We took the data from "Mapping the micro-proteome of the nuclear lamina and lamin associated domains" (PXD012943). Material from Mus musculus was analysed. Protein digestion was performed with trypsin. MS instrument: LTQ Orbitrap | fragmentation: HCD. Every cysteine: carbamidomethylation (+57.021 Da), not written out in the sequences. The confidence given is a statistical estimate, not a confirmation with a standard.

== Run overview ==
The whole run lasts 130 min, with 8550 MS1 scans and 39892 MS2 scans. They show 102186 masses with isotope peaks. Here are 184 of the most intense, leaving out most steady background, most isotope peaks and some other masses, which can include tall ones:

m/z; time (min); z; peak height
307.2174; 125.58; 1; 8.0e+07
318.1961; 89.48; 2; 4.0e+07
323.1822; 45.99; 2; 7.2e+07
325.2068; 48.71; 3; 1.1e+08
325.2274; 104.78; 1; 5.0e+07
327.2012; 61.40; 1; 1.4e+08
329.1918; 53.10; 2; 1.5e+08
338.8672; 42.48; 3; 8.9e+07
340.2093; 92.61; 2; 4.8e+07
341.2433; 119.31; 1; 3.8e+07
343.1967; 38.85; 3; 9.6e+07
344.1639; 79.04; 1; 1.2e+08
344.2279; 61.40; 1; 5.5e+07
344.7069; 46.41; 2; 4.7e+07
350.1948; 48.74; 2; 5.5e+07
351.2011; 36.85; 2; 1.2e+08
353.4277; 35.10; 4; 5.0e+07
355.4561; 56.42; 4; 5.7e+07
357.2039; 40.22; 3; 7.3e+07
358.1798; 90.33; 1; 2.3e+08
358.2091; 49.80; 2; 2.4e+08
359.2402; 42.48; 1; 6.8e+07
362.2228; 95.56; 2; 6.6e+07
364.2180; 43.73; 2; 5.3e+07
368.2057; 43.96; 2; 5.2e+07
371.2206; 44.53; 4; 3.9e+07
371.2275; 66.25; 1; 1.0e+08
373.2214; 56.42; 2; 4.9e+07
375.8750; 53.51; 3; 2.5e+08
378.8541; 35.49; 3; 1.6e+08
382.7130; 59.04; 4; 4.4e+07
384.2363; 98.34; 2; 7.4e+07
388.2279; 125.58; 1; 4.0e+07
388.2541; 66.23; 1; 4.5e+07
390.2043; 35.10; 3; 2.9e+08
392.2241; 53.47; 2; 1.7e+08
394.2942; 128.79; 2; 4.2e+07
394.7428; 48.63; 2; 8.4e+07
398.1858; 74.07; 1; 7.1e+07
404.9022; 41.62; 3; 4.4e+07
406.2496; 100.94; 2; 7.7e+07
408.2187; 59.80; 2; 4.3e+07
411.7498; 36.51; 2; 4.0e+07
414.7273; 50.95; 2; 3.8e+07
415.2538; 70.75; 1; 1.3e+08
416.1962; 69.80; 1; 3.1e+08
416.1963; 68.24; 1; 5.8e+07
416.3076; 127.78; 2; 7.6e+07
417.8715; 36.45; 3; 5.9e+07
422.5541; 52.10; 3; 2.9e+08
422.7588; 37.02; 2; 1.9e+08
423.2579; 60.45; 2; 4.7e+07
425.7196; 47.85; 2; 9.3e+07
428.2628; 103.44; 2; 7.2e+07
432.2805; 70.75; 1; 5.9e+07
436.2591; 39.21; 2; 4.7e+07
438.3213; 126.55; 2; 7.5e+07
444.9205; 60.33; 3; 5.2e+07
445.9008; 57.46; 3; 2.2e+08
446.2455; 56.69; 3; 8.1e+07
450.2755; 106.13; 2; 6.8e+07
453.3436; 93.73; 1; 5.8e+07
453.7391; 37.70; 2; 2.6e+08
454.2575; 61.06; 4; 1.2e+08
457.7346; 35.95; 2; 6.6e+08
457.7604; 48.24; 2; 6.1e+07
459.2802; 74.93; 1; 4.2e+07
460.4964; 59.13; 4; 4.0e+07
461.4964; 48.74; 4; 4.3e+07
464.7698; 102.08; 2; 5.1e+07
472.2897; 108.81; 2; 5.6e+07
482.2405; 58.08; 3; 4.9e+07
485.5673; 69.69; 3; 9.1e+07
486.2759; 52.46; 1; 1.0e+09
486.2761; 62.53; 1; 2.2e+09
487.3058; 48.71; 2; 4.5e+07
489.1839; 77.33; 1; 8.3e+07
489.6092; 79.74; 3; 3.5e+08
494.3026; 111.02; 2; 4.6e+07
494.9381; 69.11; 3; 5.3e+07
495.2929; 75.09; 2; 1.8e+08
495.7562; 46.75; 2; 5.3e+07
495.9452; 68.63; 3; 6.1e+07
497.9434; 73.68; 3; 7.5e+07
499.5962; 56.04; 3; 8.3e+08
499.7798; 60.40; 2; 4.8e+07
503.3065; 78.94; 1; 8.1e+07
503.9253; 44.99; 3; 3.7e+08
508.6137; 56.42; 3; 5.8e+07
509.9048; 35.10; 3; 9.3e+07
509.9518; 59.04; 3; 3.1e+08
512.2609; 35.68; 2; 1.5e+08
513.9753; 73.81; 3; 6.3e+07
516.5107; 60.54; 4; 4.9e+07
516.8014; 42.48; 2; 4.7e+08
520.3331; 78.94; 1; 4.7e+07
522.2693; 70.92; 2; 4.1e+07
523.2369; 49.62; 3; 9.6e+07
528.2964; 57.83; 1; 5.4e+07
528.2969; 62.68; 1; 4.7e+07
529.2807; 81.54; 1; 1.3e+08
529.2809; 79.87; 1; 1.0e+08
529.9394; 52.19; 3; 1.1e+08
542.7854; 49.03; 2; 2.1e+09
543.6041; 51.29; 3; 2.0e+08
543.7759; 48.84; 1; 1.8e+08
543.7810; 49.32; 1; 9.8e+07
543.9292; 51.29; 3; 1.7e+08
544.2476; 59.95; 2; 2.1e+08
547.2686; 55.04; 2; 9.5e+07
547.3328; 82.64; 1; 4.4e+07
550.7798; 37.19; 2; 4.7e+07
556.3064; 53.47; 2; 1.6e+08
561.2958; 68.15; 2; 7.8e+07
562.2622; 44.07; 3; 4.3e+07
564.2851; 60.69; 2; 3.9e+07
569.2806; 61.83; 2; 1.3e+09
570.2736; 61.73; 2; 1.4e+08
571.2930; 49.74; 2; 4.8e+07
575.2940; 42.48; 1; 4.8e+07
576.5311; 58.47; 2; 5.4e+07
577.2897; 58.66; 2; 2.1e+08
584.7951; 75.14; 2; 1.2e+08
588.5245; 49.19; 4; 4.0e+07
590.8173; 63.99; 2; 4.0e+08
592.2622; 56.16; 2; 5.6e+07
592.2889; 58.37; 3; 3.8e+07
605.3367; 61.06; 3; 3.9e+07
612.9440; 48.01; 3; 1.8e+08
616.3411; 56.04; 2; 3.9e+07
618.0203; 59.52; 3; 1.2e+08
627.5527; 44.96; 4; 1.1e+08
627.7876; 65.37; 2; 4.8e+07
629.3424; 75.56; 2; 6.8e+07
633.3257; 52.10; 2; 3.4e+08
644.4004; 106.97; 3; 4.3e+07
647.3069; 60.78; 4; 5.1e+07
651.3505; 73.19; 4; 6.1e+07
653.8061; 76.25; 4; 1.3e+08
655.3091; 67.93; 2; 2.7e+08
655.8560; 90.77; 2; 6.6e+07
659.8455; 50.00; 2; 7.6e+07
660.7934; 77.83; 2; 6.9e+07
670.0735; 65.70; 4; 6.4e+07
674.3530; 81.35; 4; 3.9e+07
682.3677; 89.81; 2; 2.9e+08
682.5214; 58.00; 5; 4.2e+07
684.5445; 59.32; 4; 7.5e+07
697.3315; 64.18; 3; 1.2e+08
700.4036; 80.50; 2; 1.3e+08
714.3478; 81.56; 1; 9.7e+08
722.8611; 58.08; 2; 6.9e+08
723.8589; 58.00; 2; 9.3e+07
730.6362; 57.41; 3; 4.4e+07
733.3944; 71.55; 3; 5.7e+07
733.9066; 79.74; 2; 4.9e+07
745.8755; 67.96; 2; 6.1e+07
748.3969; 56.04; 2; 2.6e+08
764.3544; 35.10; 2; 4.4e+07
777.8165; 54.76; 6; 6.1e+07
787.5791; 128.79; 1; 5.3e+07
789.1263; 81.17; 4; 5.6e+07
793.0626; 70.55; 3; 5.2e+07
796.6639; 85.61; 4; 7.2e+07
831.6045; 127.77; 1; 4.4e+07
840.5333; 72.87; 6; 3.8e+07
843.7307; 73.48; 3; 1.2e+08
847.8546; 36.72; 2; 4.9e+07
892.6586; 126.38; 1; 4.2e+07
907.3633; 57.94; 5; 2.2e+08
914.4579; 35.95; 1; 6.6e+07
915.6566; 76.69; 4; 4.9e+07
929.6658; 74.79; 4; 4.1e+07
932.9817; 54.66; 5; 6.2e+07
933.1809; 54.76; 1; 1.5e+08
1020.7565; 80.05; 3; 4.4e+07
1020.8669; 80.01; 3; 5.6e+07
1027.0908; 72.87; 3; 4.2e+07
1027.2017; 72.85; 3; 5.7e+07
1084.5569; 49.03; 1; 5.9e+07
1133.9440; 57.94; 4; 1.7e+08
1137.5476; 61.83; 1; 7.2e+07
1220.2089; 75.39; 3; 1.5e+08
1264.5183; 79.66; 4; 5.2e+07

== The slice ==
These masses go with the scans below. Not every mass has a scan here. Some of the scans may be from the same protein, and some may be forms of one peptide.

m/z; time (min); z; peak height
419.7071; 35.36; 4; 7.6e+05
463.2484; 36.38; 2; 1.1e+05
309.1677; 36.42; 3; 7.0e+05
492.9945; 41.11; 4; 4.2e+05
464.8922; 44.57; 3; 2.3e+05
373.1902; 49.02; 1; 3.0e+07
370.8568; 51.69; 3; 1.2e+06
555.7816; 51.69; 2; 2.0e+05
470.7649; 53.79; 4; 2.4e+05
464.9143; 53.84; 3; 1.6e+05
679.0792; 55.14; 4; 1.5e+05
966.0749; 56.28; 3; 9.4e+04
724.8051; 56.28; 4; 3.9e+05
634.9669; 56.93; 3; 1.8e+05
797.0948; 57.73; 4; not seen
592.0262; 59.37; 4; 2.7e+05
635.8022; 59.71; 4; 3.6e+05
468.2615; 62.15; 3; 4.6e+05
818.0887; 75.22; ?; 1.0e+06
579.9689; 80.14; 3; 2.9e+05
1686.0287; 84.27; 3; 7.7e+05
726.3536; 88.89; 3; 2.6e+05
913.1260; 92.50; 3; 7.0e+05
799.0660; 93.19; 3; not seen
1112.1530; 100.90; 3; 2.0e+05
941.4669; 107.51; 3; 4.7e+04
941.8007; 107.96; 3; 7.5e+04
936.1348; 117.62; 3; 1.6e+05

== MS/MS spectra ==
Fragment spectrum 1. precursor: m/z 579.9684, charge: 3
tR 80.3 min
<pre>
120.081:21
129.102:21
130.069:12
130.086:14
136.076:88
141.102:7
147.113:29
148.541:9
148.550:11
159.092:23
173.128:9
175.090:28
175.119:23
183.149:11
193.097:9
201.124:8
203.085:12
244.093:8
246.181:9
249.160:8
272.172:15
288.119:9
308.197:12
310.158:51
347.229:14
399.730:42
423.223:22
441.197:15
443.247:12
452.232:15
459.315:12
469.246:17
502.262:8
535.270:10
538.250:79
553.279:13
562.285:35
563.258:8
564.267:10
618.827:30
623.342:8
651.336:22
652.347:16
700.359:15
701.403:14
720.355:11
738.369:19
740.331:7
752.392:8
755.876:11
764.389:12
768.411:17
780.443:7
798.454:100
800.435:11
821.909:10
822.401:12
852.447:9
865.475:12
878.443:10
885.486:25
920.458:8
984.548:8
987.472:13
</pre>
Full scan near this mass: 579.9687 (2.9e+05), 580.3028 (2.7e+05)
Marked peaks:
- 129.102: y1-H2O
- 130.086: y1-NH3
- 147.113: y1
- 175.090: a2
- 203.085: b2
- 246.181: y2
- 308.197: internal-PPI
- 347.229: y3
- 399.730: y5 2+
- 423.223: internal-PPID
- 441.197: internal-PIDD
- 443.247: y6 2+
- 535.270: internal-PK[+226.0776]T-H2O
- 538.250: internal-PPIDD
- 553.279: internal-PK[+226.0776]T
- 651.336: internal-PPIDDL
- 652.347: internal-LSPK[+226.0776]
- 701.403: y4
- 740.331: b7
- 768.411: y12 2+
- 780.443: y5-H2O
- 798.454: y5
- 885.486: y6
ID: MAPPIDDLSPK[+226.0776]TVK
Confidence: probable, 90%
Other contenders: none
Protein: PHD finger protein 3 (Phf3, B2RQG2)

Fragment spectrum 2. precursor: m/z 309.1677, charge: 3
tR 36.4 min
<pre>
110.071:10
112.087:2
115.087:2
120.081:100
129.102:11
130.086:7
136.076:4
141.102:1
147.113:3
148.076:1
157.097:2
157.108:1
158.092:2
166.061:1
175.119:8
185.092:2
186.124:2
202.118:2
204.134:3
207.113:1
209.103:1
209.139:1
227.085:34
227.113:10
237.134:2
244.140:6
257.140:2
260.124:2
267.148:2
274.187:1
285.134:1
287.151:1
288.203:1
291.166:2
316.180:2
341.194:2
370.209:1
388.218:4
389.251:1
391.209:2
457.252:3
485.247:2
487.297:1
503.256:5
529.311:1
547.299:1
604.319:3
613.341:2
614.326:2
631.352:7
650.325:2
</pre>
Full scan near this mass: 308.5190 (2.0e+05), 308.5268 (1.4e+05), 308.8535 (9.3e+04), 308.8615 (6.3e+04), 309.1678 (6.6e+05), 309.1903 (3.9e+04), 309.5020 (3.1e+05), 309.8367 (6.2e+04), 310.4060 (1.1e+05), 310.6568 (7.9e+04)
Marked peaks:
- 112.087: R-NH3 immonium
- 120.081: F immonium
- 129.102: y1-H2O
- 130.086: y1-NH3
- 147.113: y1
- 157.097: internal-PS-CO
- 185.092: internal-PS
- 186.124: y2-H2O
- 204.134: y2
- 244.140: internal-SR
- 267.148: a2
- 291.166: y3
- 316.180: y6 2+
- 341.194: internal-SRP
- 370.209: y4-H2O
- 388.218: y4
- 391.209: internal-FSR
- 613.341: y6-H2O
- 614.326: y6-NH3
- 631.352: y6
ID: FFSRPSGK
Confidence: confident, 99%
Other contenders: none
Protein: RRP12-like protein (Rrp12, Q6P5B0)

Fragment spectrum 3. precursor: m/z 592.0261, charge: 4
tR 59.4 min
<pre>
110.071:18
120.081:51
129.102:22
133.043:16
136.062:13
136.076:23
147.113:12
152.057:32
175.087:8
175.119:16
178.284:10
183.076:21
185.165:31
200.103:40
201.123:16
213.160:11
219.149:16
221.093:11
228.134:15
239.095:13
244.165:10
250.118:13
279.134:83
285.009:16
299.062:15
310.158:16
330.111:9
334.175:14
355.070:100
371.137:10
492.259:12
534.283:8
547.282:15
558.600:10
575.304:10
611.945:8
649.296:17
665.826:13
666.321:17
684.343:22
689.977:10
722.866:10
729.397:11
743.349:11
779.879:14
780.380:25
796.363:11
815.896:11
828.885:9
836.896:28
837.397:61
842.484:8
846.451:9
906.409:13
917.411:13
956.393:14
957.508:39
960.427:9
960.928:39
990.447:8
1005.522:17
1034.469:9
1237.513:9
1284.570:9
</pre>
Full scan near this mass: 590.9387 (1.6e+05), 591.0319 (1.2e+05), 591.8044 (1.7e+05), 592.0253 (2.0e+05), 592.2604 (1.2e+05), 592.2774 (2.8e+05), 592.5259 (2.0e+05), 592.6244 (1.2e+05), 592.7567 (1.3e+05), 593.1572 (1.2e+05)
Marked peaks:
- 110.071: H immonium
- 120.081: F immonium
- 133.043: C(cam) immonium
- 175.119: y1
- 183.076: b2-NH3
- 200.103: b2
- 547.282: y5
- 684.343: y6
- 836.896: y14 2+
- 960.427: y16 2+
ID: AQVFSCPACRFELDHSSPTR
Confidence: probable, 90%
Other contenders: none
Protein: E3 ubiquitin-protein ligase UHRF1 (Uhrf1, Q8VDF2)

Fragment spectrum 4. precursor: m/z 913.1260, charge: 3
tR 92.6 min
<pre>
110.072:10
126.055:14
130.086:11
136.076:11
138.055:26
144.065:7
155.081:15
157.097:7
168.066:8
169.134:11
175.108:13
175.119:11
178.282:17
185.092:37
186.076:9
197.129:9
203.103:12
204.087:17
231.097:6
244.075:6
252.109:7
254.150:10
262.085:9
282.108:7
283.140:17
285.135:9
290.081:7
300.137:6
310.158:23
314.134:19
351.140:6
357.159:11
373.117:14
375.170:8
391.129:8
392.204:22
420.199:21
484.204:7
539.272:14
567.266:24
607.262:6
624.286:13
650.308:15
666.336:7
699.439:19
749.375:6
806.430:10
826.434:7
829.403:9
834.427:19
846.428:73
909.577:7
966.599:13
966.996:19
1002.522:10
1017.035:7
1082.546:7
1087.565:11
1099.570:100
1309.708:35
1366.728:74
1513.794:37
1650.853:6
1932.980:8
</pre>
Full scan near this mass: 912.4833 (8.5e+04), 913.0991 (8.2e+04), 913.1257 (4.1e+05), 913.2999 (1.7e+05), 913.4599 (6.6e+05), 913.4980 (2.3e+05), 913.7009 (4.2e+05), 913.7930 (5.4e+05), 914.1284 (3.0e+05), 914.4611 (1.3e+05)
Marked peaks:
- 110.072: H immonium
- 155.081: internal-GP
- 157.097: internal-GV
- 169.134: internal-VP-CO
- 175.108: a2
- 175.119: y1
- 185.092: b2-H2O
- 197.129: internal-VP
- 203.103: b2
- 231.097: internal-TE
- 244.075: internal-CT-H2O
- 252.109: internal-NH
- 254.150: internal-PGV
- 262.085: internal-CT
- 283.140: internal-PAN
- 285.135: internal-HF
- 290.081: internal-EC
- 314.134: b3-H2O
- 357.159: internal-CTI-H2O
- 373.117: internal-TEC-H2O
- 375.170: internal-CTI
- 391.129: internal-TEC
- 420.199: internal-PANH
- 567.266: internal-PANHF
- 624.286: internal-PANHFG
- 650.308: y5
- 749.375: y6
- 829.403: y7-NH3
- 846.428: y7
- 966.996: y18 2+
- 1002.522: y9
- 1082.546: y10-NH3
- 1099.570: y10
- 1309.708: y12
- 1366.728: y13
- 1513.794: y14
- 1650.853: y15
- 1932.980: y18
ID: TTECTIVPANHFGPIPGVPVGTMWR
Confidence: confident, 99%
Other contenders: none
Protein: E3 ubiquitin-protein ligase UHRF1 (Uhrf1, Q8VDF2)

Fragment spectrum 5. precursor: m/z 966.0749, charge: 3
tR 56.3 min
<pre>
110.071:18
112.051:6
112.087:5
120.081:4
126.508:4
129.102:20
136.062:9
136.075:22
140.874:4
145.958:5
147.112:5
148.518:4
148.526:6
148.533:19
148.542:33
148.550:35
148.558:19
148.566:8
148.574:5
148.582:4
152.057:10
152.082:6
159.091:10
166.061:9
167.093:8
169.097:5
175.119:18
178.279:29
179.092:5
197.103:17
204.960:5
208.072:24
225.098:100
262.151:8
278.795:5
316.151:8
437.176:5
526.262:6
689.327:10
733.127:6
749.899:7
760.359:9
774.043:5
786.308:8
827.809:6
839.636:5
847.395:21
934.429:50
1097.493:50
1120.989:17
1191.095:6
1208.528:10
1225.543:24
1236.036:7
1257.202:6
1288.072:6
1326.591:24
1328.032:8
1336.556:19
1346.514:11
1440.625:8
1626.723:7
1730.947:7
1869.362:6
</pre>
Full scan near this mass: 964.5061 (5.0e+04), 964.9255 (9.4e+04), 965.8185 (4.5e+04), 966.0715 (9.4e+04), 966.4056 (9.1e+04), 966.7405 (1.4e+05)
Marked peaks:
- 110.071: H immonium
- 112.087: R-NH3 immonium
- 136.075: Y immonium
- 159.091: W immonium
- 175.119: y1
- 197.103: a2
- 225.098: b2
- 262.151: y2
- 526.262: y4
- 689.327: y5
- 760.359: y6
- 827.809: b14-NH3 2+
- 847.395: y7
- 934.429: y8
- 1097.493: y9
- 1120.989: y18 2+
- 1208.528: y10-NH3
- 1225.543: y10
- 1326.591: y11
- 1328.032: y22-NH3 2+
- 1336.556: y22 2+
- 1440.625: y12
- 1626.723: y13
ID: SHSDNDRPNCSWNTQYSSAYYTSR
Confidence: confident, 99%
Other contenders: none
Protein: Isoform 3 of Serine/arginine-rich splicing factor 10 (Srsf10, Q9R0U0-3)

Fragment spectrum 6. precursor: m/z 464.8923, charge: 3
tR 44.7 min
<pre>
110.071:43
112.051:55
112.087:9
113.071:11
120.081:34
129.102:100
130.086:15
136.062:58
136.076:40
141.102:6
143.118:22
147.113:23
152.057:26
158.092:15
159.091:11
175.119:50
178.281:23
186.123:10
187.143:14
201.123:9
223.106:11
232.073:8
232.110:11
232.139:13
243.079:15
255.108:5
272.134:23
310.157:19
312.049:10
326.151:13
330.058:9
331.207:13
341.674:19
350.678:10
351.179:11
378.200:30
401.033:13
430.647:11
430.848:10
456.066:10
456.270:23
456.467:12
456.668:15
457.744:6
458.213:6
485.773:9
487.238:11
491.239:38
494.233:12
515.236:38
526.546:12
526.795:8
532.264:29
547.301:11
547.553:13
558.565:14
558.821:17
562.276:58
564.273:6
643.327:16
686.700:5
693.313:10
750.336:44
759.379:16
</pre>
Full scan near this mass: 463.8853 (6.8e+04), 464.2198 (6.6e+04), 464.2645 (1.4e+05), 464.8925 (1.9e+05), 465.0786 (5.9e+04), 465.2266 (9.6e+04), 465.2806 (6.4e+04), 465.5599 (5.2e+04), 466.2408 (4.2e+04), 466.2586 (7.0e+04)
Marked peaks:
- 112.087: R-NH3 immonium
- 158.092: y1-NH3
- 159.091: W immonium
- 175.119: y1
- 232.139: y2
- 255.108: b2-NH3
- 272.134: b2
- 331.207: y3
- 341.674: b6-H2O 2+
- 350.678: b6 2+
- 458.213: b3
- 487.238: a4
- 491.239: y4
- 515.236: b4
- 562.276: y5
- 643.327: b5
- 693.313: y6
- 750.336: y7
ID: RDWGKGMACVGR
Confidence: confident, 99%
Other contenders: none
Protein: E3 ubiquitin-protein ligase UHRF1 (Uhrf1, Q8VDF2)

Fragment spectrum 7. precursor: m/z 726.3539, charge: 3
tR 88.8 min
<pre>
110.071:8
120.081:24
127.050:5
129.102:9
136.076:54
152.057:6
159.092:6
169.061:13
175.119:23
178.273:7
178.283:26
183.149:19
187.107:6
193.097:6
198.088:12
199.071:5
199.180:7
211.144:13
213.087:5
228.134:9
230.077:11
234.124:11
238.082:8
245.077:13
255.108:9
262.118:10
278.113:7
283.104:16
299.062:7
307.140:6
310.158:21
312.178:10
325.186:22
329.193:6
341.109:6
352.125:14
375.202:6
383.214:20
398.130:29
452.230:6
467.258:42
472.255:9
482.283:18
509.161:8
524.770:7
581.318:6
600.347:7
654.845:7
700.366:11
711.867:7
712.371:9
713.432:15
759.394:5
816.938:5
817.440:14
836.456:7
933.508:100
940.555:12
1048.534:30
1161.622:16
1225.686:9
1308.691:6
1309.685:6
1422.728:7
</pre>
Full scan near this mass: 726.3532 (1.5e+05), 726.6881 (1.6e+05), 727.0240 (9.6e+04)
Marked peaks:
- 110.071: H immonium
- 120.081: F immonium
- 169.061: b2-H2O
- 175.119: y1
- 183.149: internal-PL-CO
- 211.144: internal-PL
- 213.087: internal-DP
- 228.134: internal-LN
- 230.077: internal-GGD
- 234.124: internal-NF-CO
- 245.077: internal-DE
- 262.118: internal-NF
- 283.104: b4-H2O
- 312.178: y2
- 325.186: internal-PLN
- 375.202: internal-LNF
- 383.214: y3
- 398.130: b5-H2O
- 452.230: internal-PK[+226.0776]
- 467.258: y6 2+
- 472.255: internal-PLNF
- 482.283: y4
- 524.770: y7 2+
- 581.318: y8 2+
- 654.845: y9 2+
- 700.366: internal-PLNFLD
- 711.867: y10 2+
- 712.371: y10 2+ 13C
- 759.394: internal-PK[+226.0776]VAH
- 816.938: y12 2+
- 836.456: y5
- 933.508: y6
- 1048.534: y7
- 1161.622: y8
- 1308.691: y9
- 1309.685: y9 13C
- 1422.728: y10
ID: EGGGDEPLNFLDPK[+226.0776]VAHR
Confidence: probable, 90%
Other contenders: none
Protein: RRP12-like protein (Rrp12, Q6P5B0)

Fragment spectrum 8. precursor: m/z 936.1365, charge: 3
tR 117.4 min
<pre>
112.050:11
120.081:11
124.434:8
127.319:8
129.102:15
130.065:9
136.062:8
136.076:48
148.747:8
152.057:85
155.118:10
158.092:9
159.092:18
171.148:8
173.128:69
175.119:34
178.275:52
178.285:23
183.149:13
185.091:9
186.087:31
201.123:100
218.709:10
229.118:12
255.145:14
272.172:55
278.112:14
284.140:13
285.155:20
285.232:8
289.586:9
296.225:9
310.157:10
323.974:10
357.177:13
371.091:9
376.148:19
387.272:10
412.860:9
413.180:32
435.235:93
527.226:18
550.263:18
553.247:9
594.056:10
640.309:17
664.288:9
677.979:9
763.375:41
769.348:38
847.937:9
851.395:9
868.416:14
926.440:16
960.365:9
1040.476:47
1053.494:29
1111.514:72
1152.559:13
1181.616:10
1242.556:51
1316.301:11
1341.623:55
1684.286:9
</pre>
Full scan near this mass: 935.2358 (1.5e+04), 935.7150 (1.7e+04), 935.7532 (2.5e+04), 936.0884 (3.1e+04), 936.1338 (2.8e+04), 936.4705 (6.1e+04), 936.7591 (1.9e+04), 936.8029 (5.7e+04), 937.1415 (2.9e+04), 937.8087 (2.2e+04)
Marked peaks:
- 136.076: Y immonium
- 158.092: y1-NH3
- 159.092: W immonium
- 173.128: a2
- 175.119: y1
- 186.087: internal-GQ
- 201.123: b2
- 229.118: internal-EV
- 255.145: y2-NH3
- 272.172: y2
- 278.112: internal-NY
- 284.140: internal-PW
- 285.155: internal-VGQ
- 357.177: internal-ENL
- 376.148: internal-DYP
- 413.180: internal-PWE
- 435.235: y3
- 527.226: internal-PWEN
- 550.263: y4
- 640.309: internal-PWENL
- 763.375: y6
- 769.348: internal-PWENLE
- 926.440: y7
- 1040.476: y8
- 1111.514: y9
- 1181.616: b10
- 1242.556: y10
- 1341.623: y11
ID: TVIPWENLEVGQVVMANYNVDYPR
Confidence: confident, 99%
Other contenders: none
Protein: E3 ubiquitin-protein ligase UHRF1 (Uhrf1, Q8VDF2)

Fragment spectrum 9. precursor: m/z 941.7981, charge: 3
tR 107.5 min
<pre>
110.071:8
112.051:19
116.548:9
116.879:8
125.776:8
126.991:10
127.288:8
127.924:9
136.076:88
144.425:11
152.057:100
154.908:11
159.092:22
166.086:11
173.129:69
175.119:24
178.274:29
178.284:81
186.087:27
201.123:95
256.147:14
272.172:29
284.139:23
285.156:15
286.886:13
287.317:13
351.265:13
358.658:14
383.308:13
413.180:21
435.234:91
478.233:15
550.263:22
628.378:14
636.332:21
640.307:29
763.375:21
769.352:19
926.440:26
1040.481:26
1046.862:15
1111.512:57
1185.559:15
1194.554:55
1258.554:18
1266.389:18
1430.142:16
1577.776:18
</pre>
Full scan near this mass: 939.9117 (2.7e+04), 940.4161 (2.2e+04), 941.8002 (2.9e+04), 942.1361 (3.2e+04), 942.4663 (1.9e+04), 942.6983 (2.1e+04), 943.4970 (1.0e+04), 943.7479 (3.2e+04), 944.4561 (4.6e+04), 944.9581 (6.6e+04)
Marked peaks:
- 136.076: Y immonium
- 159.092: W immonium
- 173.129: a2
- 175.119: y1
- 186.087: internal-GQ
- 201.123: b2
- 256.147: internal-PW-CO
- 272.172: y2
- 284.139: internal-PW
- 285.156: internal-VGQ
- 413.180: internal-PWE
- 435.234: y3
- 550.263: y4
- 640.307: internal-PWENL
- 763.375: y6
- 769.352: internal-PWENLE
- 926.440: y7
- 1040.481: y8
- 1111.512: y9
- 1194.554: y10-CH4SO
- 1258.554: y10
- 1577.776: y14-CH4SO
ID: TVIPWENLEVGQVVM[+15.9949]ANYNVDYPR selected as M+1
Confidence: likely, 75%
Other contenders: TVIPWEN[+0.9840]LEVGQVVM[+15.9949]ANYNVDYPR [unlikely, 10%]; something else [unlikely, 15%]
Protein: E3 ubiquitin-protein ligase UHRF1 (Uhrf1, Q8VDF2)

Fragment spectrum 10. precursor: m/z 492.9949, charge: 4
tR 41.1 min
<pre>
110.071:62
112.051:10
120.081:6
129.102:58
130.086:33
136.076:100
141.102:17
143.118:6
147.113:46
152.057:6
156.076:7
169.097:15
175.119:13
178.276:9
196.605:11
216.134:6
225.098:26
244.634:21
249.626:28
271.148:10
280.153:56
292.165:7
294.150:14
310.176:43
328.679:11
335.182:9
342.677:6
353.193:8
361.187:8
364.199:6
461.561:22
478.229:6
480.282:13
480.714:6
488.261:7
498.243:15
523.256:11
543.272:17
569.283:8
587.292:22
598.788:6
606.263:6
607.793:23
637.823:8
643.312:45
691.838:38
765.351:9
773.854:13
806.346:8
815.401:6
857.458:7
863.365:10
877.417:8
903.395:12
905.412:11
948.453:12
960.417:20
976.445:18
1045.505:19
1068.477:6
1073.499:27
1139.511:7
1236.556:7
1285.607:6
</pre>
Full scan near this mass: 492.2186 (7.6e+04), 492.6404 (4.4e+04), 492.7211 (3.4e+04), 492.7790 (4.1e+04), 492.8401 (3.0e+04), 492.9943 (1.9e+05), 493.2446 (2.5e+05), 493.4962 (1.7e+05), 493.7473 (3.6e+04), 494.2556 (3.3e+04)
Marked peaks:
- 110.071: H immonium
- 129.102: y1-H2O
- 130.086: y1-NH3
- 136.076: Y immonium
- 141.102: internal-AP-CO
- 147.113: y1
- 169.097: internal-AP
- 216.134: internal-SK
- 225.098: b2
- 249.626: b4-H2O 2+
- 292.165: y2-H2O
- 294.150: b5 2+
- 310.176: y2
- 335.182: b3-H2O
- 342.677: b6 2+
- 353.193: b3
- 461.561: y12 3+
- 480.282: y4
- 498.243: b4-H2O
- 543.272: y9 2+
- 569.283: b5-H2O
- 587.292: b5
- 598.788: y10-H2O 2+
- 607.793: y10 2+
- 643.312: y11 2+
- 691.838: y12 2+
- 773.854: b14 2+
- 1285.607: y11
ID: HSKYAPAEGNRYDGIYK
Confidence: confident, 99%
Other contenders: none
Protein: E3 ubiquitin-protein ligase UHRF1 (Uhrf1, Q8VDF2)

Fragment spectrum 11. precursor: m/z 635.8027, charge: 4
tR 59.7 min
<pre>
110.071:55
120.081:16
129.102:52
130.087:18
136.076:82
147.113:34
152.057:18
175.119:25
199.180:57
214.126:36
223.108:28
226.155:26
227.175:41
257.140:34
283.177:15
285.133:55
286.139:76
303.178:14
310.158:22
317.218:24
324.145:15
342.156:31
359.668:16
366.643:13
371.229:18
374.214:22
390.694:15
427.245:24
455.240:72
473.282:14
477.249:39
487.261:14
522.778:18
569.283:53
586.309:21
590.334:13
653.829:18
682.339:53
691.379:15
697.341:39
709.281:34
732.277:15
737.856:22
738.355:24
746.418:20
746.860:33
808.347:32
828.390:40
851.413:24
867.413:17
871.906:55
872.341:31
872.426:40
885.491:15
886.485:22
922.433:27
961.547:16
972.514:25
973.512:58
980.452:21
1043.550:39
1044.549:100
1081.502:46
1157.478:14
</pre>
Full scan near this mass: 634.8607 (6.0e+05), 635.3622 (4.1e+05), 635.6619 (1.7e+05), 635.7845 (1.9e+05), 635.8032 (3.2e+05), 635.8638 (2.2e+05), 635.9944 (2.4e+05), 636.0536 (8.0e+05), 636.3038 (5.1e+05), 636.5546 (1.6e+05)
Marked peaks:
- 110.071: H immonium
- 120.081: F immonium
- 129.102: y1-H2O
- 130.087: y1-NH3
- 136.076: Y immonium
- 147.113: y1
- 226.155: internal-PK
- 257.140: a2
- 283.177: internal-GPK
- 285.133: b2
- 317.218: y3
- 324.145: b3-H2O
- 342.156: b3
- 390.694: b7-H2O 2+
- 427.245: a4
- 455.240: b4
- 477.249: y4
- 569.283: b5
- 590.334: y5
- 653.829: y11 2+
- 682.339: y12 2+
- 691.379: y6
- 697.341: b6
- 737.856: y13-H2O 2+
- 738.355: y13-H2O 2+ 13C
- 746.860: y13 2+
- 828.390: y14 2+
- 851.413: y7
- 867.413: b8-H2O
- 871.906: y15 2+
- 922.433: y16 2+
- 980.452: y8
- 1081.502: y9
ID: HFGINQTSYEGPKTECTLCGIK
Confidence: confident, 99%
Other contenders: none
Protein: Zinc finger homeobox protein 3 (Zfhx3, Q61329)
Probable co-eluting peptide: LGDLYEEEM[+15.9949]R, 2+, precursor 635.78. Ions: y1 175.119, b3 286.139, y5 709.281, y6 872.341, y9 1157.478

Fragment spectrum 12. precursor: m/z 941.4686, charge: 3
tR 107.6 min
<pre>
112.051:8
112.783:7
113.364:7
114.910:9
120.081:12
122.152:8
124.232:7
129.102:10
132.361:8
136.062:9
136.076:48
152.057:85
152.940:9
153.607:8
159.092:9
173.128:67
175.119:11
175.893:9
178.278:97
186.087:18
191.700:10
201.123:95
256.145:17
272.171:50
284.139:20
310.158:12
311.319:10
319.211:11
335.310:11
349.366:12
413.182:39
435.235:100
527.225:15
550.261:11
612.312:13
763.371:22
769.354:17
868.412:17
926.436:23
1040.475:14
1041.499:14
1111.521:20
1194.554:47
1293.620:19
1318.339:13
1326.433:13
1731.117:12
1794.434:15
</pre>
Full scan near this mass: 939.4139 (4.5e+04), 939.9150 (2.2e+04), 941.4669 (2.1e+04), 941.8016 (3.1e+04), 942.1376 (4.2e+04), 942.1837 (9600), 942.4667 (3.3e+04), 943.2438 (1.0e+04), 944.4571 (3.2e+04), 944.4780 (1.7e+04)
Compared with scan 8, this peptide measures about 16.00 Da heavier. Shared peaks include scan 8's y1, y2, y3, y4, y6, y7, y8 and y9.
Marked peaks:
- 136.076: Y immonium
- 159.092: W immonium
- 173.128: a2
- 175.119: y1
- 186.087: internal-GQ
- 201.123: b2
- 256.145: internal-PW-CO
- 272.171: y2
- 284.139: internal-PW
- 413.182: internal-PWE
- 435.235: y3
- 527.225: internal-PWEN
- 550.261: y4
- 763.371: y6
- 769.354: internal-PWENLE
- 926.436: y7
- 1040.475: y8
- 1111.521: y9
- 1194.554: y10-CH4SO
- 1293.620: y11-CH4SO
ID: TVIPWENLEVGQVVM[+15.9949]ANYNVDYPR
Confidence: probable, 90%
Other contenders: none
Protein: E3 ubiquitin-protein ligase UHRF1 (Uhrf1, Q8VDF2)

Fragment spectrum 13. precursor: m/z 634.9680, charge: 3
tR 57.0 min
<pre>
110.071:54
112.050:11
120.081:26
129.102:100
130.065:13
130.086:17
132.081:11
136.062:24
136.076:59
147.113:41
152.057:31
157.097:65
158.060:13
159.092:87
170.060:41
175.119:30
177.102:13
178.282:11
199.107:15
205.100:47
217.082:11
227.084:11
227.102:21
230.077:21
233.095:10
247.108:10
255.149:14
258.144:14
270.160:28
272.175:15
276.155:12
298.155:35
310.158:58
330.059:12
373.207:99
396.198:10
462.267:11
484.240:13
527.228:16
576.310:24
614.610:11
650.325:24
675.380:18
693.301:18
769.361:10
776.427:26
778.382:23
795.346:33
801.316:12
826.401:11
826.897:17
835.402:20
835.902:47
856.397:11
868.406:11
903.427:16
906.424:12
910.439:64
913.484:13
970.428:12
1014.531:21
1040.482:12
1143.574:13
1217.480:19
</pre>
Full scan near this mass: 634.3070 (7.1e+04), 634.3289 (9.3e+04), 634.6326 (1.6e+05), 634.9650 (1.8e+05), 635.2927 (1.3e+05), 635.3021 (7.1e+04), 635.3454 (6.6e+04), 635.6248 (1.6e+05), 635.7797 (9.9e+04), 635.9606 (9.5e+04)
Marked peaks:
- 110.071: H immonium
- 175.119: y1
- 205.100: a2
- 233.095: b2
- 462.267: y4
- 576.310: y5
- 675.380: y6
- 776.427: y7
- 826.401: y13-H2O 2+
- 826.897: y13-H2O 2+ 13C
- 835.402: y13 2+
- 835.902: y13 2+ 13C
- 913.484: y8
- 1014.531: y9
- 1143.574: y10
ID: TMDGK[+226.0776]ETHTVNSLSR selected as M+1
Confidence: probable, 90%
Other contenders: none
Protein: E3 ubiquitin-protein ligase UHRF1 (Uhrf1, Q8VDF2)

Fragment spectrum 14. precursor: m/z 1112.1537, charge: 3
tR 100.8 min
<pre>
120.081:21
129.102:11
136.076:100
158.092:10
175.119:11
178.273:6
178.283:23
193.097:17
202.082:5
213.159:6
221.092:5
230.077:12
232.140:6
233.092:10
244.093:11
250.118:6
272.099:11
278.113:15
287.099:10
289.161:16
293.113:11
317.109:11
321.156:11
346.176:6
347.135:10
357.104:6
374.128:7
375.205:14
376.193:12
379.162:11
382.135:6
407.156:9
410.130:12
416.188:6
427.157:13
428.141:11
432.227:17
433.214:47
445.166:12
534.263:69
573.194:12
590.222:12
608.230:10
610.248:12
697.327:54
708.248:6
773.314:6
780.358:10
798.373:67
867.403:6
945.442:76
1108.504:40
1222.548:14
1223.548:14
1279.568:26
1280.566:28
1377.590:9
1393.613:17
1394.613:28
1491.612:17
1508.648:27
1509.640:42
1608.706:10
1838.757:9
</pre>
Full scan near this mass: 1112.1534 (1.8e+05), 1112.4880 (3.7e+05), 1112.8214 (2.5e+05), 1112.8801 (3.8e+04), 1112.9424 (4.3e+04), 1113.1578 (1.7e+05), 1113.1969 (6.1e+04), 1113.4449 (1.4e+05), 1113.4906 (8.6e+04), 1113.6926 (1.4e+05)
Marked peaks:
- 120.081: F immonium
- 136.076: Y immonium
- 158.092: y1-NH3
- 175.119: y1
- 193.097: internal-GY-CO
- 202.082: b2
- 213.159: internal-LV
- 221.092: internal-GY
- 230.077: internal-ND
- 232.140: y2
- 244.093: internal-DGA
- 250.118: internal-NY-CO
- 278.113: internal-NY
- 287.099: internal-NDG
- 289.161: y3
- 293.113: internal-YE
- 317.109: b3
- 357.104: b4-NH3
- 374.128: b4
- 376.193: y4
- 379.162: internal-GAYS
- 407.156: internal-DGAY
- 416.188: y5-NH3
- 427.157: b5-H2O
- 428.141: b5-NH3
- 433.214: y5
- 445.166: b5
- 534.263: y6
- 590.222: b6-H2O
- 608.230: b6
- 697.327: y7
- 780.358: y8-H2O
- 798.373: y8
- 945.442: y9
- 1108.504: y10
- 1222.548: y11
- 1223.548: y11 13C
- 1279.568: y12
- 1280.566: y12 13C
- 1393.613: y13
- 1394.613: y13 13C
- 1491.612: y14-NH3
- 1508.648: y14
- 1509.640: y14 13C
ID: SNDGAYSLVLAGGYEDDVDNGNYFTYTGSGGR
Confidence: confident, 99%
Other contenders: none
Protein: E3 ubiquitin-protein ligase UHRF1 (Uhrf1, Q8VDF2)

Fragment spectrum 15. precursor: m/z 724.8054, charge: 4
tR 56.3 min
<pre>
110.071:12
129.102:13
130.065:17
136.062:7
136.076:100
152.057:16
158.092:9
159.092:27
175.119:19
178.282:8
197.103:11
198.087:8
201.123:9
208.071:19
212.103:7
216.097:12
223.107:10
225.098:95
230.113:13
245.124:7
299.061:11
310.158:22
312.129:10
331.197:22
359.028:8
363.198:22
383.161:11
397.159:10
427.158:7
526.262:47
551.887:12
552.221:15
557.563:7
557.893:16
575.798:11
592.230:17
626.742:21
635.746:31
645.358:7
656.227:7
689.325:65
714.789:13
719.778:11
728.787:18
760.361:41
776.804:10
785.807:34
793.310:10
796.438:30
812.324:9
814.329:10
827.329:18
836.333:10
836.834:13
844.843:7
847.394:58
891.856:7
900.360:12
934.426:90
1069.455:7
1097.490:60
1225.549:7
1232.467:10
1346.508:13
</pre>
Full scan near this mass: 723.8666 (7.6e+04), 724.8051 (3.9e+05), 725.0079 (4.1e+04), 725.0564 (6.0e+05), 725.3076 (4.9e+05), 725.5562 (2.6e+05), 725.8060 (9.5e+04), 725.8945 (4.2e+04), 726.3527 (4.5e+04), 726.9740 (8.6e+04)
The same neutral mass as scan 5, in a different charge state and at about the same time. Shared peaks include scan 5's y1, y4, y5, y6, y7, y8, y9 and y10.
Marked peaks:
- 110.071: H immonium
- 136.076: Y immonium
- 158.092: y1-NH3
- 159.092: W immonium
- 175.119: y1
- 197.103: a2
- 198.087: internal-NT-H2O
- 212.103: internal-PN
- 216.097: internal-NT
- 225.098: b2
- 230.113: internal-TQ
- 245.124: y2-NH3
- 312.129: b3
- 363.198: y3
- 427.158: b4
- 526.262: y4
- 557.893: b14 3+
- 592.230: b10 2+
- 626.742: b11-H2O 2+
- 635.746: b11 2+
- 656.227: b6
- 689.325: y5
- 719.778: b12-H2O 2+
- 728.787: b12 2+
- 760.361: y6
- 776.804: b13-H2O 2+
- 785.807: b13 2+
- 812.324: b7
- 827.329: b14-H2O 2+
- 836.333: b14 2+
- 836.834: b14 2+ 13C
- 847.394: y7
- 891.856: b15-NH3 2+
- 900.360: b15 2+
- 934.426: y8
- 1097.490: y9
- 1225.549: y10
ID: SHSDNDRPNCSWNTQYSSAYYTSR
Confidence: confident, 99%
Other contenders: none
Protein: Isoform 3 of Serine/arginine-rich splicing factor 10 (Srsf10, Q9R0U0-3)

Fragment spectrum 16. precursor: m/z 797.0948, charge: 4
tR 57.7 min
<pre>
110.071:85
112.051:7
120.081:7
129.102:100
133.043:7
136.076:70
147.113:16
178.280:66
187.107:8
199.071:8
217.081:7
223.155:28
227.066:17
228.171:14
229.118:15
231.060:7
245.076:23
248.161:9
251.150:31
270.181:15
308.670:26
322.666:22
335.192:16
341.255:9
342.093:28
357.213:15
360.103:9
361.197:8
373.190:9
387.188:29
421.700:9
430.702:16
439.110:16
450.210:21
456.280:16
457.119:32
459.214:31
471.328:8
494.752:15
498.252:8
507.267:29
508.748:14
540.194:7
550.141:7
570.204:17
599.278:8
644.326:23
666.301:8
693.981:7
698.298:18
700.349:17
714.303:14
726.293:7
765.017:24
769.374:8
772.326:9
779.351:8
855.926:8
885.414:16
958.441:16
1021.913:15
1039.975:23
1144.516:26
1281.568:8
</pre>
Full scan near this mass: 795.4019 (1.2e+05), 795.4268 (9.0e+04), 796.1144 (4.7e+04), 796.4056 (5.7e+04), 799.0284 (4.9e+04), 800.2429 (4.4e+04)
Marked peaks:
- 110.071: H immonium
- 129.102: y1-H2O
- 133.043: C(cam) immonium
- 136.076: Y immonium
- 147.113: y1
- 199.071: internal-ES-H2O
- 217.081: internal-ES
- 223.155: a2
- 229.118: internal-VE
- 248.161: y2
- 251.150: b2
- 322.666: b5 2+
- 335.192: y3
- 361.197: b3-H2O
- 373.190: internal-CVL
- 387.188: b6 2+
- 421.700: b7-H2O 2+
- 430.702: b7 2+
- 450.210: b8-H2O 2+
- 459.214: b8 2+
- 498.252: y4
- 507.267: b4
- 508.748: b9 2+
- 644.326: b5
- 666.301: b12 2+
- 714.303: y11-NH3 2+
- 772.326: y6
- 885.414: y7
- 1144.516: y9
- 1281.568: y10
ID: HLQQHESGVEGESCYYHCVLCNYSTK
Confidence: confident, 99%
Other contenders: none
Protein: Zinc finger homeobox protein 3 (Zfhx3, Q61329)

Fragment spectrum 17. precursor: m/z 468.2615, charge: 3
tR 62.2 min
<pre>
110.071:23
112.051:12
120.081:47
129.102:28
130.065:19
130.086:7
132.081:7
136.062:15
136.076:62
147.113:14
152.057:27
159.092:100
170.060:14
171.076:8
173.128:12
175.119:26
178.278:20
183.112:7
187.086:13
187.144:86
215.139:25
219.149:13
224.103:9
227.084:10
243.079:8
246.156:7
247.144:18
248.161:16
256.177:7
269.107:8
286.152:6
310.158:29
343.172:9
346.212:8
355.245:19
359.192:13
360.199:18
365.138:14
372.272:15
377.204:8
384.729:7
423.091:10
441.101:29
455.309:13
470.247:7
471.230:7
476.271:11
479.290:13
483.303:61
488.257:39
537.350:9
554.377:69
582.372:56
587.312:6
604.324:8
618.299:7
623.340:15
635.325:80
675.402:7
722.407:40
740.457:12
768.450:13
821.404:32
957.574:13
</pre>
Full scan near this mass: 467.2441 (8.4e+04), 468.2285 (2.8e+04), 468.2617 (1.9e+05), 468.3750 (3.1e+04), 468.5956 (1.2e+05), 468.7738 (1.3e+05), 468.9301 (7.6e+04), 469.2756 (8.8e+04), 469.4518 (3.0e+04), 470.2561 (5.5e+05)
Marked peaks:
- 120.081: b2-NH3 2+
- 159.092: W immonium
- 175.119: y1
- 246.156: y2
- 256.177: b2
- 343.172: y3-NH3
- 355.245: b3
- 360.199: y3
- 384.729: b6 2+
- 455.309: a4
- 470.247: y4-H2O
- 471.230: y4-NH3
- 483.303: b4
- 488.257: y4
- 554.377: a5
- 582.372: b5
- 618.299: y5-NH3
- 635.325: y5
- 740.457: a6
- 768.450: b6
- 821.404: y6
ID: RVVQVWFQNAR
Confidence: confident, 99%
Other contenders: none
Protein: Zinc finger homeobox protein 3 (Zfhx3, Q61329) (or a close relative)

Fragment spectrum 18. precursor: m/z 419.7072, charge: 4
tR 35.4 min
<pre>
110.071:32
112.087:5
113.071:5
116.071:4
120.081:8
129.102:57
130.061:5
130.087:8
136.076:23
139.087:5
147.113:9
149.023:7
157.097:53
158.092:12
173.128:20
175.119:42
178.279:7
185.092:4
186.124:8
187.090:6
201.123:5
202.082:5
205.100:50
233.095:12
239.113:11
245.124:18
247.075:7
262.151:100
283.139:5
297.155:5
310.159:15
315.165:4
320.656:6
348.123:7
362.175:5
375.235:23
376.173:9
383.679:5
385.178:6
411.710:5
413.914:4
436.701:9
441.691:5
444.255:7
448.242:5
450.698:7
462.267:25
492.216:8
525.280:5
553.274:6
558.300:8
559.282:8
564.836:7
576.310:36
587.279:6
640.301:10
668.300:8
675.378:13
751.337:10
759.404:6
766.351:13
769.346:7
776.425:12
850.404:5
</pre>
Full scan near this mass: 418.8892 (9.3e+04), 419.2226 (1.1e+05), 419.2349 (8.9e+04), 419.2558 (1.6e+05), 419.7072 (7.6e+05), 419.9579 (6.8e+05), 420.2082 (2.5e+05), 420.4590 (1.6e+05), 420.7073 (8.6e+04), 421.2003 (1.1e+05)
Marked peaks:
- 110.071: H immonium
- 112.087: R-NH3 immonium
- 158.092: y1-NH3
- 173.128: internal-TV-CO
- 175.119: y1
- 186.124: internal-GK
- 201.123: internal-TV
- 202.082: internal-NS
- 205.100: a2
- 233.095: b2
- 239.113: internal-TH
- 245.124: y2-NH3
- 247.075: internal-MD
- 262.151: y2
- 297.155: internal-GKE-H2O
- 315.165: internal-GKE
- 348.123: b3
- 375.235: y3
- 441.691: b8-H2O 2+
- 444.255: y4-H2O
- 448.242: y8-H2O 2+
- 450.698: b8 2+
- 462.267: y4
- 492.216: b9-H2O 2+
- 558.300: y5-H2O
- 559.282: y5-NH3
- 576.310: y5
- 675.378: y6
- 759.404: y7-NH3
- 776.425: y7
ID: TMDGKETHTVNSLSR
Confidence: confident, 99%
Other contenders: none
Protein: E3 ubiquitin-protein ligase UHRF1 (Uhrf1, Q8VDF2)

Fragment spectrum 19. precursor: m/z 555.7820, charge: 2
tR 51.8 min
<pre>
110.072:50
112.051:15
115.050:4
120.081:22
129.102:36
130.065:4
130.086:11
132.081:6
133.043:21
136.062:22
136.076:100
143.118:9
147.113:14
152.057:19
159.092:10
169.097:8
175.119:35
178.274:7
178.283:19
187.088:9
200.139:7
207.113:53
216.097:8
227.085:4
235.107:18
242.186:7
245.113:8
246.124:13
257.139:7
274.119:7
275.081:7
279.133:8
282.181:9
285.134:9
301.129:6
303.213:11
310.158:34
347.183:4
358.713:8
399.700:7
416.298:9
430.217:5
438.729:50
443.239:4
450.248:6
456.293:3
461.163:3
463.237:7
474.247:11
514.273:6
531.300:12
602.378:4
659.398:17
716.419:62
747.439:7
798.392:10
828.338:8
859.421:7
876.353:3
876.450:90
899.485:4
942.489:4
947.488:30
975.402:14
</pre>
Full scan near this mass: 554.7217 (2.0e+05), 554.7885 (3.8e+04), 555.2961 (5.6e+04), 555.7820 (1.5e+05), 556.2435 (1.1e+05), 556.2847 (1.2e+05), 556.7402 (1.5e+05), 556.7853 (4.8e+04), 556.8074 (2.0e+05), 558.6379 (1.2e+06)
Marked peaks:
- 115.050: internal-GG
- 133.043: C(cam) immonium
- 136.076: Y immonium
- 159.092: W immonium
- 175.119: y1
- 207.113: a2
- 235.107: b2
- 242.186: internal-LK
- 275.081: internal-CGG
- 301.129: internal-GGW
- 303.213: y2
- 358.713: y6 2+
- 416.298: y3
- 430.217: y7-NH3 2+
- 438.729: y7 2+
- 461.163: internal-CGGW
- 474.247: y8 2+
- 602.378: y4
- 659.398: y5
- 716.419: y6
- 859.421: y7-NH3
- 876.450: y7
- 947.488: y8
ID: YACGGWLKR
Confidence: confident, 99%
Other contenders: none
Protein: Neprilysin (Mme, Q61391)

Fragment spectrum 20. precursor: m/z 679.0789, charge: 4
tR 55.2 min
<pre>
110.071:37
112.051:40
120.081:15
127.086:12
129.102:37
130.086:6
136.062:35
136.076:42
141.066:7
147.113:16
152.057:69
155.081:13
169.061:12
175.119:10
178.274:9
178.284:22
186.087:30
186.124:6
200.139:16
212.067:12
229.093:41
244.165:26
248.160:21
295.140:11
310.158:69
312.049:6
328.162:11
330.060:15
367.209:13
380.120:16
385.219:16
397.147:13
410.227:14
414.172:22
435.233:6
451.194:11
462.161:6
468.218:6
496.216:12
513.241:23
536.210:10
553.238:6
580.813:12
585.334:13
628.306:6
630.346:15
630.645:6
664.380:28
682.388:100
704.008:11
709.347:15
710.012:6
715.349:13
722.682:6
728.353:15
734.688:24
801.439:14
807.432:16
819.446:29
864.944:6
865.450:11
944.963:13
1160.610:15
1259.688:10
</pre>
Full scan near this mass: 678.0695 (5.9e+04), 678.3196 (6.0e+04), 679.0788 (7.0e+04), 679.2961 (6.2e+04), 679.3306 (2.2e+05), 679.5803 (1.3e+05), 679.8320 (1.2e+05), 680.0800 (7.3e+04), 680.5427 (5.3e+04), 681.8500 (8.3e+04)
Marked peaks:
- 110.071: H immonium
- 127.086: internal-GP-CO
- 129.102: y1-H2O
- 130.086: y1-NH3
- 147.113: y1
- 155.081: internal-GP
- 169.061: b2-NH3
- 186.087: b2
- 229.093: internal-NN
- 248.160: y2
- 328.162: internal-NNV
- 367.209: y3-H2O
- 385.219: y3
- 397.147: b4-NH3
- 410.227: y7 2+
- 414.172: b4
- 435.233: internal-HPTV
- 496.216: b5-NH3
- 513.241: b5
- 553.238: b6-NH3
- 580.813: y10 2+
- 585.334: y5
- 630.346: y11 2+
- 664.380: y6-H2O
- 682.388: y6
- 715.349: y17 3+
- 801.439: y7-H2O
- 807.432: y12 2+
- 819.446: y7
- 864.944: y13 2+
- 865.450: y13 2+ 13C
- 944.963: y14 2+
- 1160.610: y10
- 1259.688: y11
ID: ANNNVGPGTCDK[+226.0776]VNNIHPTVHTK
Confidence: probable, 90%
Other contenders: none
Protein: Lysine-specific demethylase 6A (Kdm6a, O70546)

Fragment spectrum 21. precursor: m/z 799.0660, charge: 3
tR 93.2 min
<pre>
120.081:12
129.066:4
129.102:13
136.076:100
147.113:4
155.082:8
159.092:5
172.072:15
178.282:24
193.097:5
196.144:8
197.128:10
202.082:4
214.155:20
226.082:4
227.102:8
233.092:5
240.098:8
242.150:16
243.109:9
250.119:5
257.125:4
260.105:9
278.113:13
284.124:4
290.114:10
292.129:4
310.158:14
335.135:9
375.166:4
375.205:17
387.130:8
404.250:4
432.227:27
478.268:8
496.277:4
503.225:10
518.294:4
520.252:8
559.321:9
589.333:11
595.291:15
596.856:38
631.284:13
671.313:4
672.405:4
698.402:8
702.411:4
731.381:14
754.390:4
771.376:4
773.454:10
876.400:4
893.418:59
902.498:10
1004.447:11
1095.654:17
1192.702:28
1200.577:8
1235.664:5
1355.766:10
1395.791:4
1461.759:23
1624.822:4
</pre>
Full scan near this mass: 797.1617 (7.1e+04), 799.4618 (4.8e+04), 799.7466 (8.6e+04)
Marked peaks:
- 129.102: y1-H2O
- 136.076: Y immonium
- 147.113: y1
- 197.128: a2
- 284.124: internal-PEG
- 404.250: y3
- 478.268: b5-H2O
- 496.277: b5
- 518.294: y4
- 589.333: y5
- 702.411: y6
- 731.381: y13 2+
- 771.376: b7
- 773.454: y7
- 902.498: y8
- 1235.664: y11
- 1461.759: y13
- 1624.822: y14
ID: [-17.0265]-QLGLTM[+15.9949]QYPEGYLEALANKEK
Confidence: confident, 99%
Other contenders: none
Protein: E3 ubiquitin-protein ligase UHRF1 (Uhrf1, Q8VDF2)

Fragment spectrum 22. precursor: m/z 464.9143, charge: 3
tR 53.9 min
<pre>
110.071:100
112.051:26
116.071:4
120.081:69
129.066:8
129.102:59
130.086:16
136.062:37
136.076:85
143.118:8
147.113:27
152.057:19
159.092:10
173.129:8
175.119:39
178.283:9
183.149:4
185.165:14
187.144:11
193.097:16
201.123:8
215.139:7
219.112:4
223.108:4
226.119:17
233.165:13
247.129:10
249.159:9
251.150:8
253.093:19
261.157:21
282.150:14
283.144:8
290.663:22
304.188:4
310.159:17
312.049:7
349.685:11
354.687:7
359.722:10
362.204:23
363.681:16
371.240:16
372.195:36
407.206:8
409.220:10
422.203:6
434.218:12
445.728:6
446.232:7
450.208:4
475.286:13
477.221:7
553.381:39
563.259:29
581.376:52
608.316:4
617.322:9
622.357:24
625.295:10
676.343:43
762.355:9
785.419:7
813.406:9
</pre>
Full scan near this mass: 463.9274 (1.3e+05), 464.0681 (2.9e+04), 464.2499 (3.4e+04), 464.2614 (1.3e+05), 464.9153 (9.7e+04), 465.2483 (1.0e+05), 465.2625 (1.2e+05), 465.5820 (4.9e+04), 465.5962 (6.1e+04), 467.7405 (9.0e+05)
Marked peaks:
- 110.071: H immonium
- 120.081: F immonium
- 129.102: y1-H2O
- 130.086: y1-NH3
- 136.076: Y immonium
- 147.113: y1
- 253.093: b2
- 261.157: y2
- 362.204: y3
- 475.286: y4
- 477.221: b4-H2O
- 608.316: b5
- 622.357: y5
- 785.419: y6
ID: HDKNLYFLTNK
Confidence: confident, 99%
Other contenders: none
Protein: Protein EFR3 homolog A (Efr3a, Q8BG67)

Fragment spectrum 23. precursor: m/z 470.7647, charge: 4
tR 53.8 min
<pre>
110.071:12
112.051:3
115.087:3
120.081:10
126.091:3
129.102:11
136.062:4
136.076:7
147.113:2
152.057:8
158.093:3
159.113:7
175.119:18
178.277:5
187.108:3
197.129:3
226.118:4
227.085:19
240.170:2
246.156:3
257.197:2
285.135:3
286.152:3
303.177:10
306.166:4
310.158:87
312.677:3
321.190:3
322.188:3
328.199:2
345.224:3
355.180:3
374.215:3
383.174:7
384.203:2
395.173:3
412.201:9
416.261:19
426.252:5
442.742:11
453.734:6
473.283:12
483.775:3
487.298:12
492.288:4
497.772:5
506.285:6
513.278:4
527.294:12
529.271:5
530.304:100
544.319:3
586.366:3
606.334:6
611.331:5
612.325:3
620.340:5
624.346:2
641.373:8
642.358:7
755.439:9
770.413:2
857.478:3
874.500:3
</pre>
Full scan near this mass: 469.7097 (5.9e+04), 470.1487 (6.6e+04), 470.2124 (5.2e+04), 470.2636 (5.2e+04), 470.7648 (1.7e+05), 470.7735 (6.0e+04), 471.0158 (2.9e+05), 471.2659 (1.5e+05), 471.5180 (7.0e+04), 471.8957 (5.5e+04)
Marked peaks:
- 110.071: H immonium
- 120.081: F immonium
- 129.102: b2 2+
- 158.093: y1-NH3
- 175.119: y1
- 240.170: b2-NH3
- 257.197: b2
- 286.152: y2-NH3
- 303.177: y2
- 312.677: y5-NH3 2+
- 321.190: y5 2+
- 384.203: internal-VFH
- 416.261: y3
- 497.772: b8-NH3 2+
- 506.285: b8 2+
- 527.294: y4-NH3
- 544.319: y4
- 620.340: b10 2+
- 624.346: y5-NH3
- 641.373: y5
- 770.413: y6
- 857.478: b7-NH3
- 874.500: b7
ID: KKIEEVFHVEPQLQR
Confidence: confident, 99%
Other contenders: none
Protein: E3 ubiquitin-protein ligase UHRF1 (Uhrf1, Q8VDF2)

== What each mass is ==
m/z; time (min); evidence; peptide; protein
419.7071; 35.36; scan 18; TMDGKETHTVNSLSR; Uhrf1
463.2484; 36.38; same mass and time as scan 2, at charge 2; FFSRPSGK; Rrp12
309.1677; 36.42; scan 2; FFSRPSGK; Rrp12
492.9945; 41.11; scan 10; HSKYAPAEGNRYDGIYK; Uhrf1
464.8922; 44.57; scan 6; RDWGKGMACVGR; Uhrf1
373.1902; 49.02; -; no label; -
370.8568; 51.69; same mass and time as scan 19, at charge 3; YACGGWLKR; Mme
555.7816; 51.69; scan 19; YACGGWLKR; Mme
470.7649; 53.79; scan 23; KKIEEVFHVEPQLQR; Uhrf1
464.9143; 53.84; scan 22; HDKNLYFLTNK; Efr3a
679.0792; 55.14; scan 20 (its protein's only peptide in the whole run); ANNNVGPGTCDK[+226.0776]VNNIHPTVHTK; Kdm6a (rests on one peptide)
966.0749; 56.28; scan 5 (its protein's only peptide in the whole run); SHSDNDRPNCSWNTQYSSAYYTSR; Srsf10 (rests on one peptide)
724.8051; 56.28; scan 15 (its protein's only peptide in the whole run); SHSDNDRPNCSWNTQYSSAYYTSR; Srsf10 (rests on one peptide)
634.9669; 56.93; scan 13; TMDGK[+226.0776]ETHTVNSLSR selected as M+1; Uhrf1
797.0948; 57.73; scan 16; HLQQHESGVEGESCYYHCVLCNYSTK; Zfhx3
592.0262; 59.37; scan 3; AQVFSCPACRFELDHSSPTR; Uhrf1
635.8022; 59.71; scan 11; HFGINQTSYEGPKTECTLCGIK; Zfhx3
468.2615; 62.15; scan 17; RVVQVWFQNAR; Zfhx3 (or a close relative)
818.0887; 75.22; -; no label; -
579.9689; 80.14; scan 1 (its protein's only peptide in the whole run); MAPPIDDLSPK[+226.0776]TVK; Phf3 (rests on one peptide)
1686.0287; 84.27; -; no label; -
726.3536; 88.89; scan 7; EGGGDEPLNFLDPK[+226.0776]VAHR; Rrp12
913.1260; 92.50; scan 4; TTECTIVPANHFGPIPGVPVGTMWR; Uhrf1
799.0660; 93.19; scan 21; [-17.0265]-QLGLTM[+15.9949]QYPEGYLEALANKEK; Uhrf1
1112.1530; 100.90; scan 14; SNDGAYSLVLAGGYEDDVDNGNYFTYTGSGGR; Uhrf1
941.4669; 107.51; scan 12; TVIPWENLEVGQVVM[+15.9949]ANYNVDYPR; Uhrf1
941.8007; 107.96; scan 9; TVIPWENLEVGQVVM[+15.9949]ANYNVDYPR selected as M+1 (uncertain); Uhrf1
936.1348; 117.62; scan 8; TVIPWENLEVGQVVMANYNVDYPR; Uhrf1

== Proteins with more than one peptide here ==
- Scans 2 and 7: 2 peptides of RRP12-like protein (Rrp12, Q6P5B0). These scans cover residues 41-48 and 1110-1127 of its 1295 residues.
- Scans 3, 4, 6, 8, 9, 10, 12, 13, 14, 18, 21 and 23: 9 peptides of E3 ubiquitin-protein ligase UHRF1 (Uhrf1, Q8VDF2). These scans cover residues 7-21, 30-44, 206-229, 400-436, 458-489, 548-564, 604-624 and 743-762 of its 782 residues.
- Scans 11, 16 and 17: 3 peptides of Zinc finger homeobox protein 3 (Zfhx3, Q61329). These scans cover residues 1074-1099, 2996-3006 and 3019-3040 of its 3726 residues. 1 of the peptides could also come from a close relative.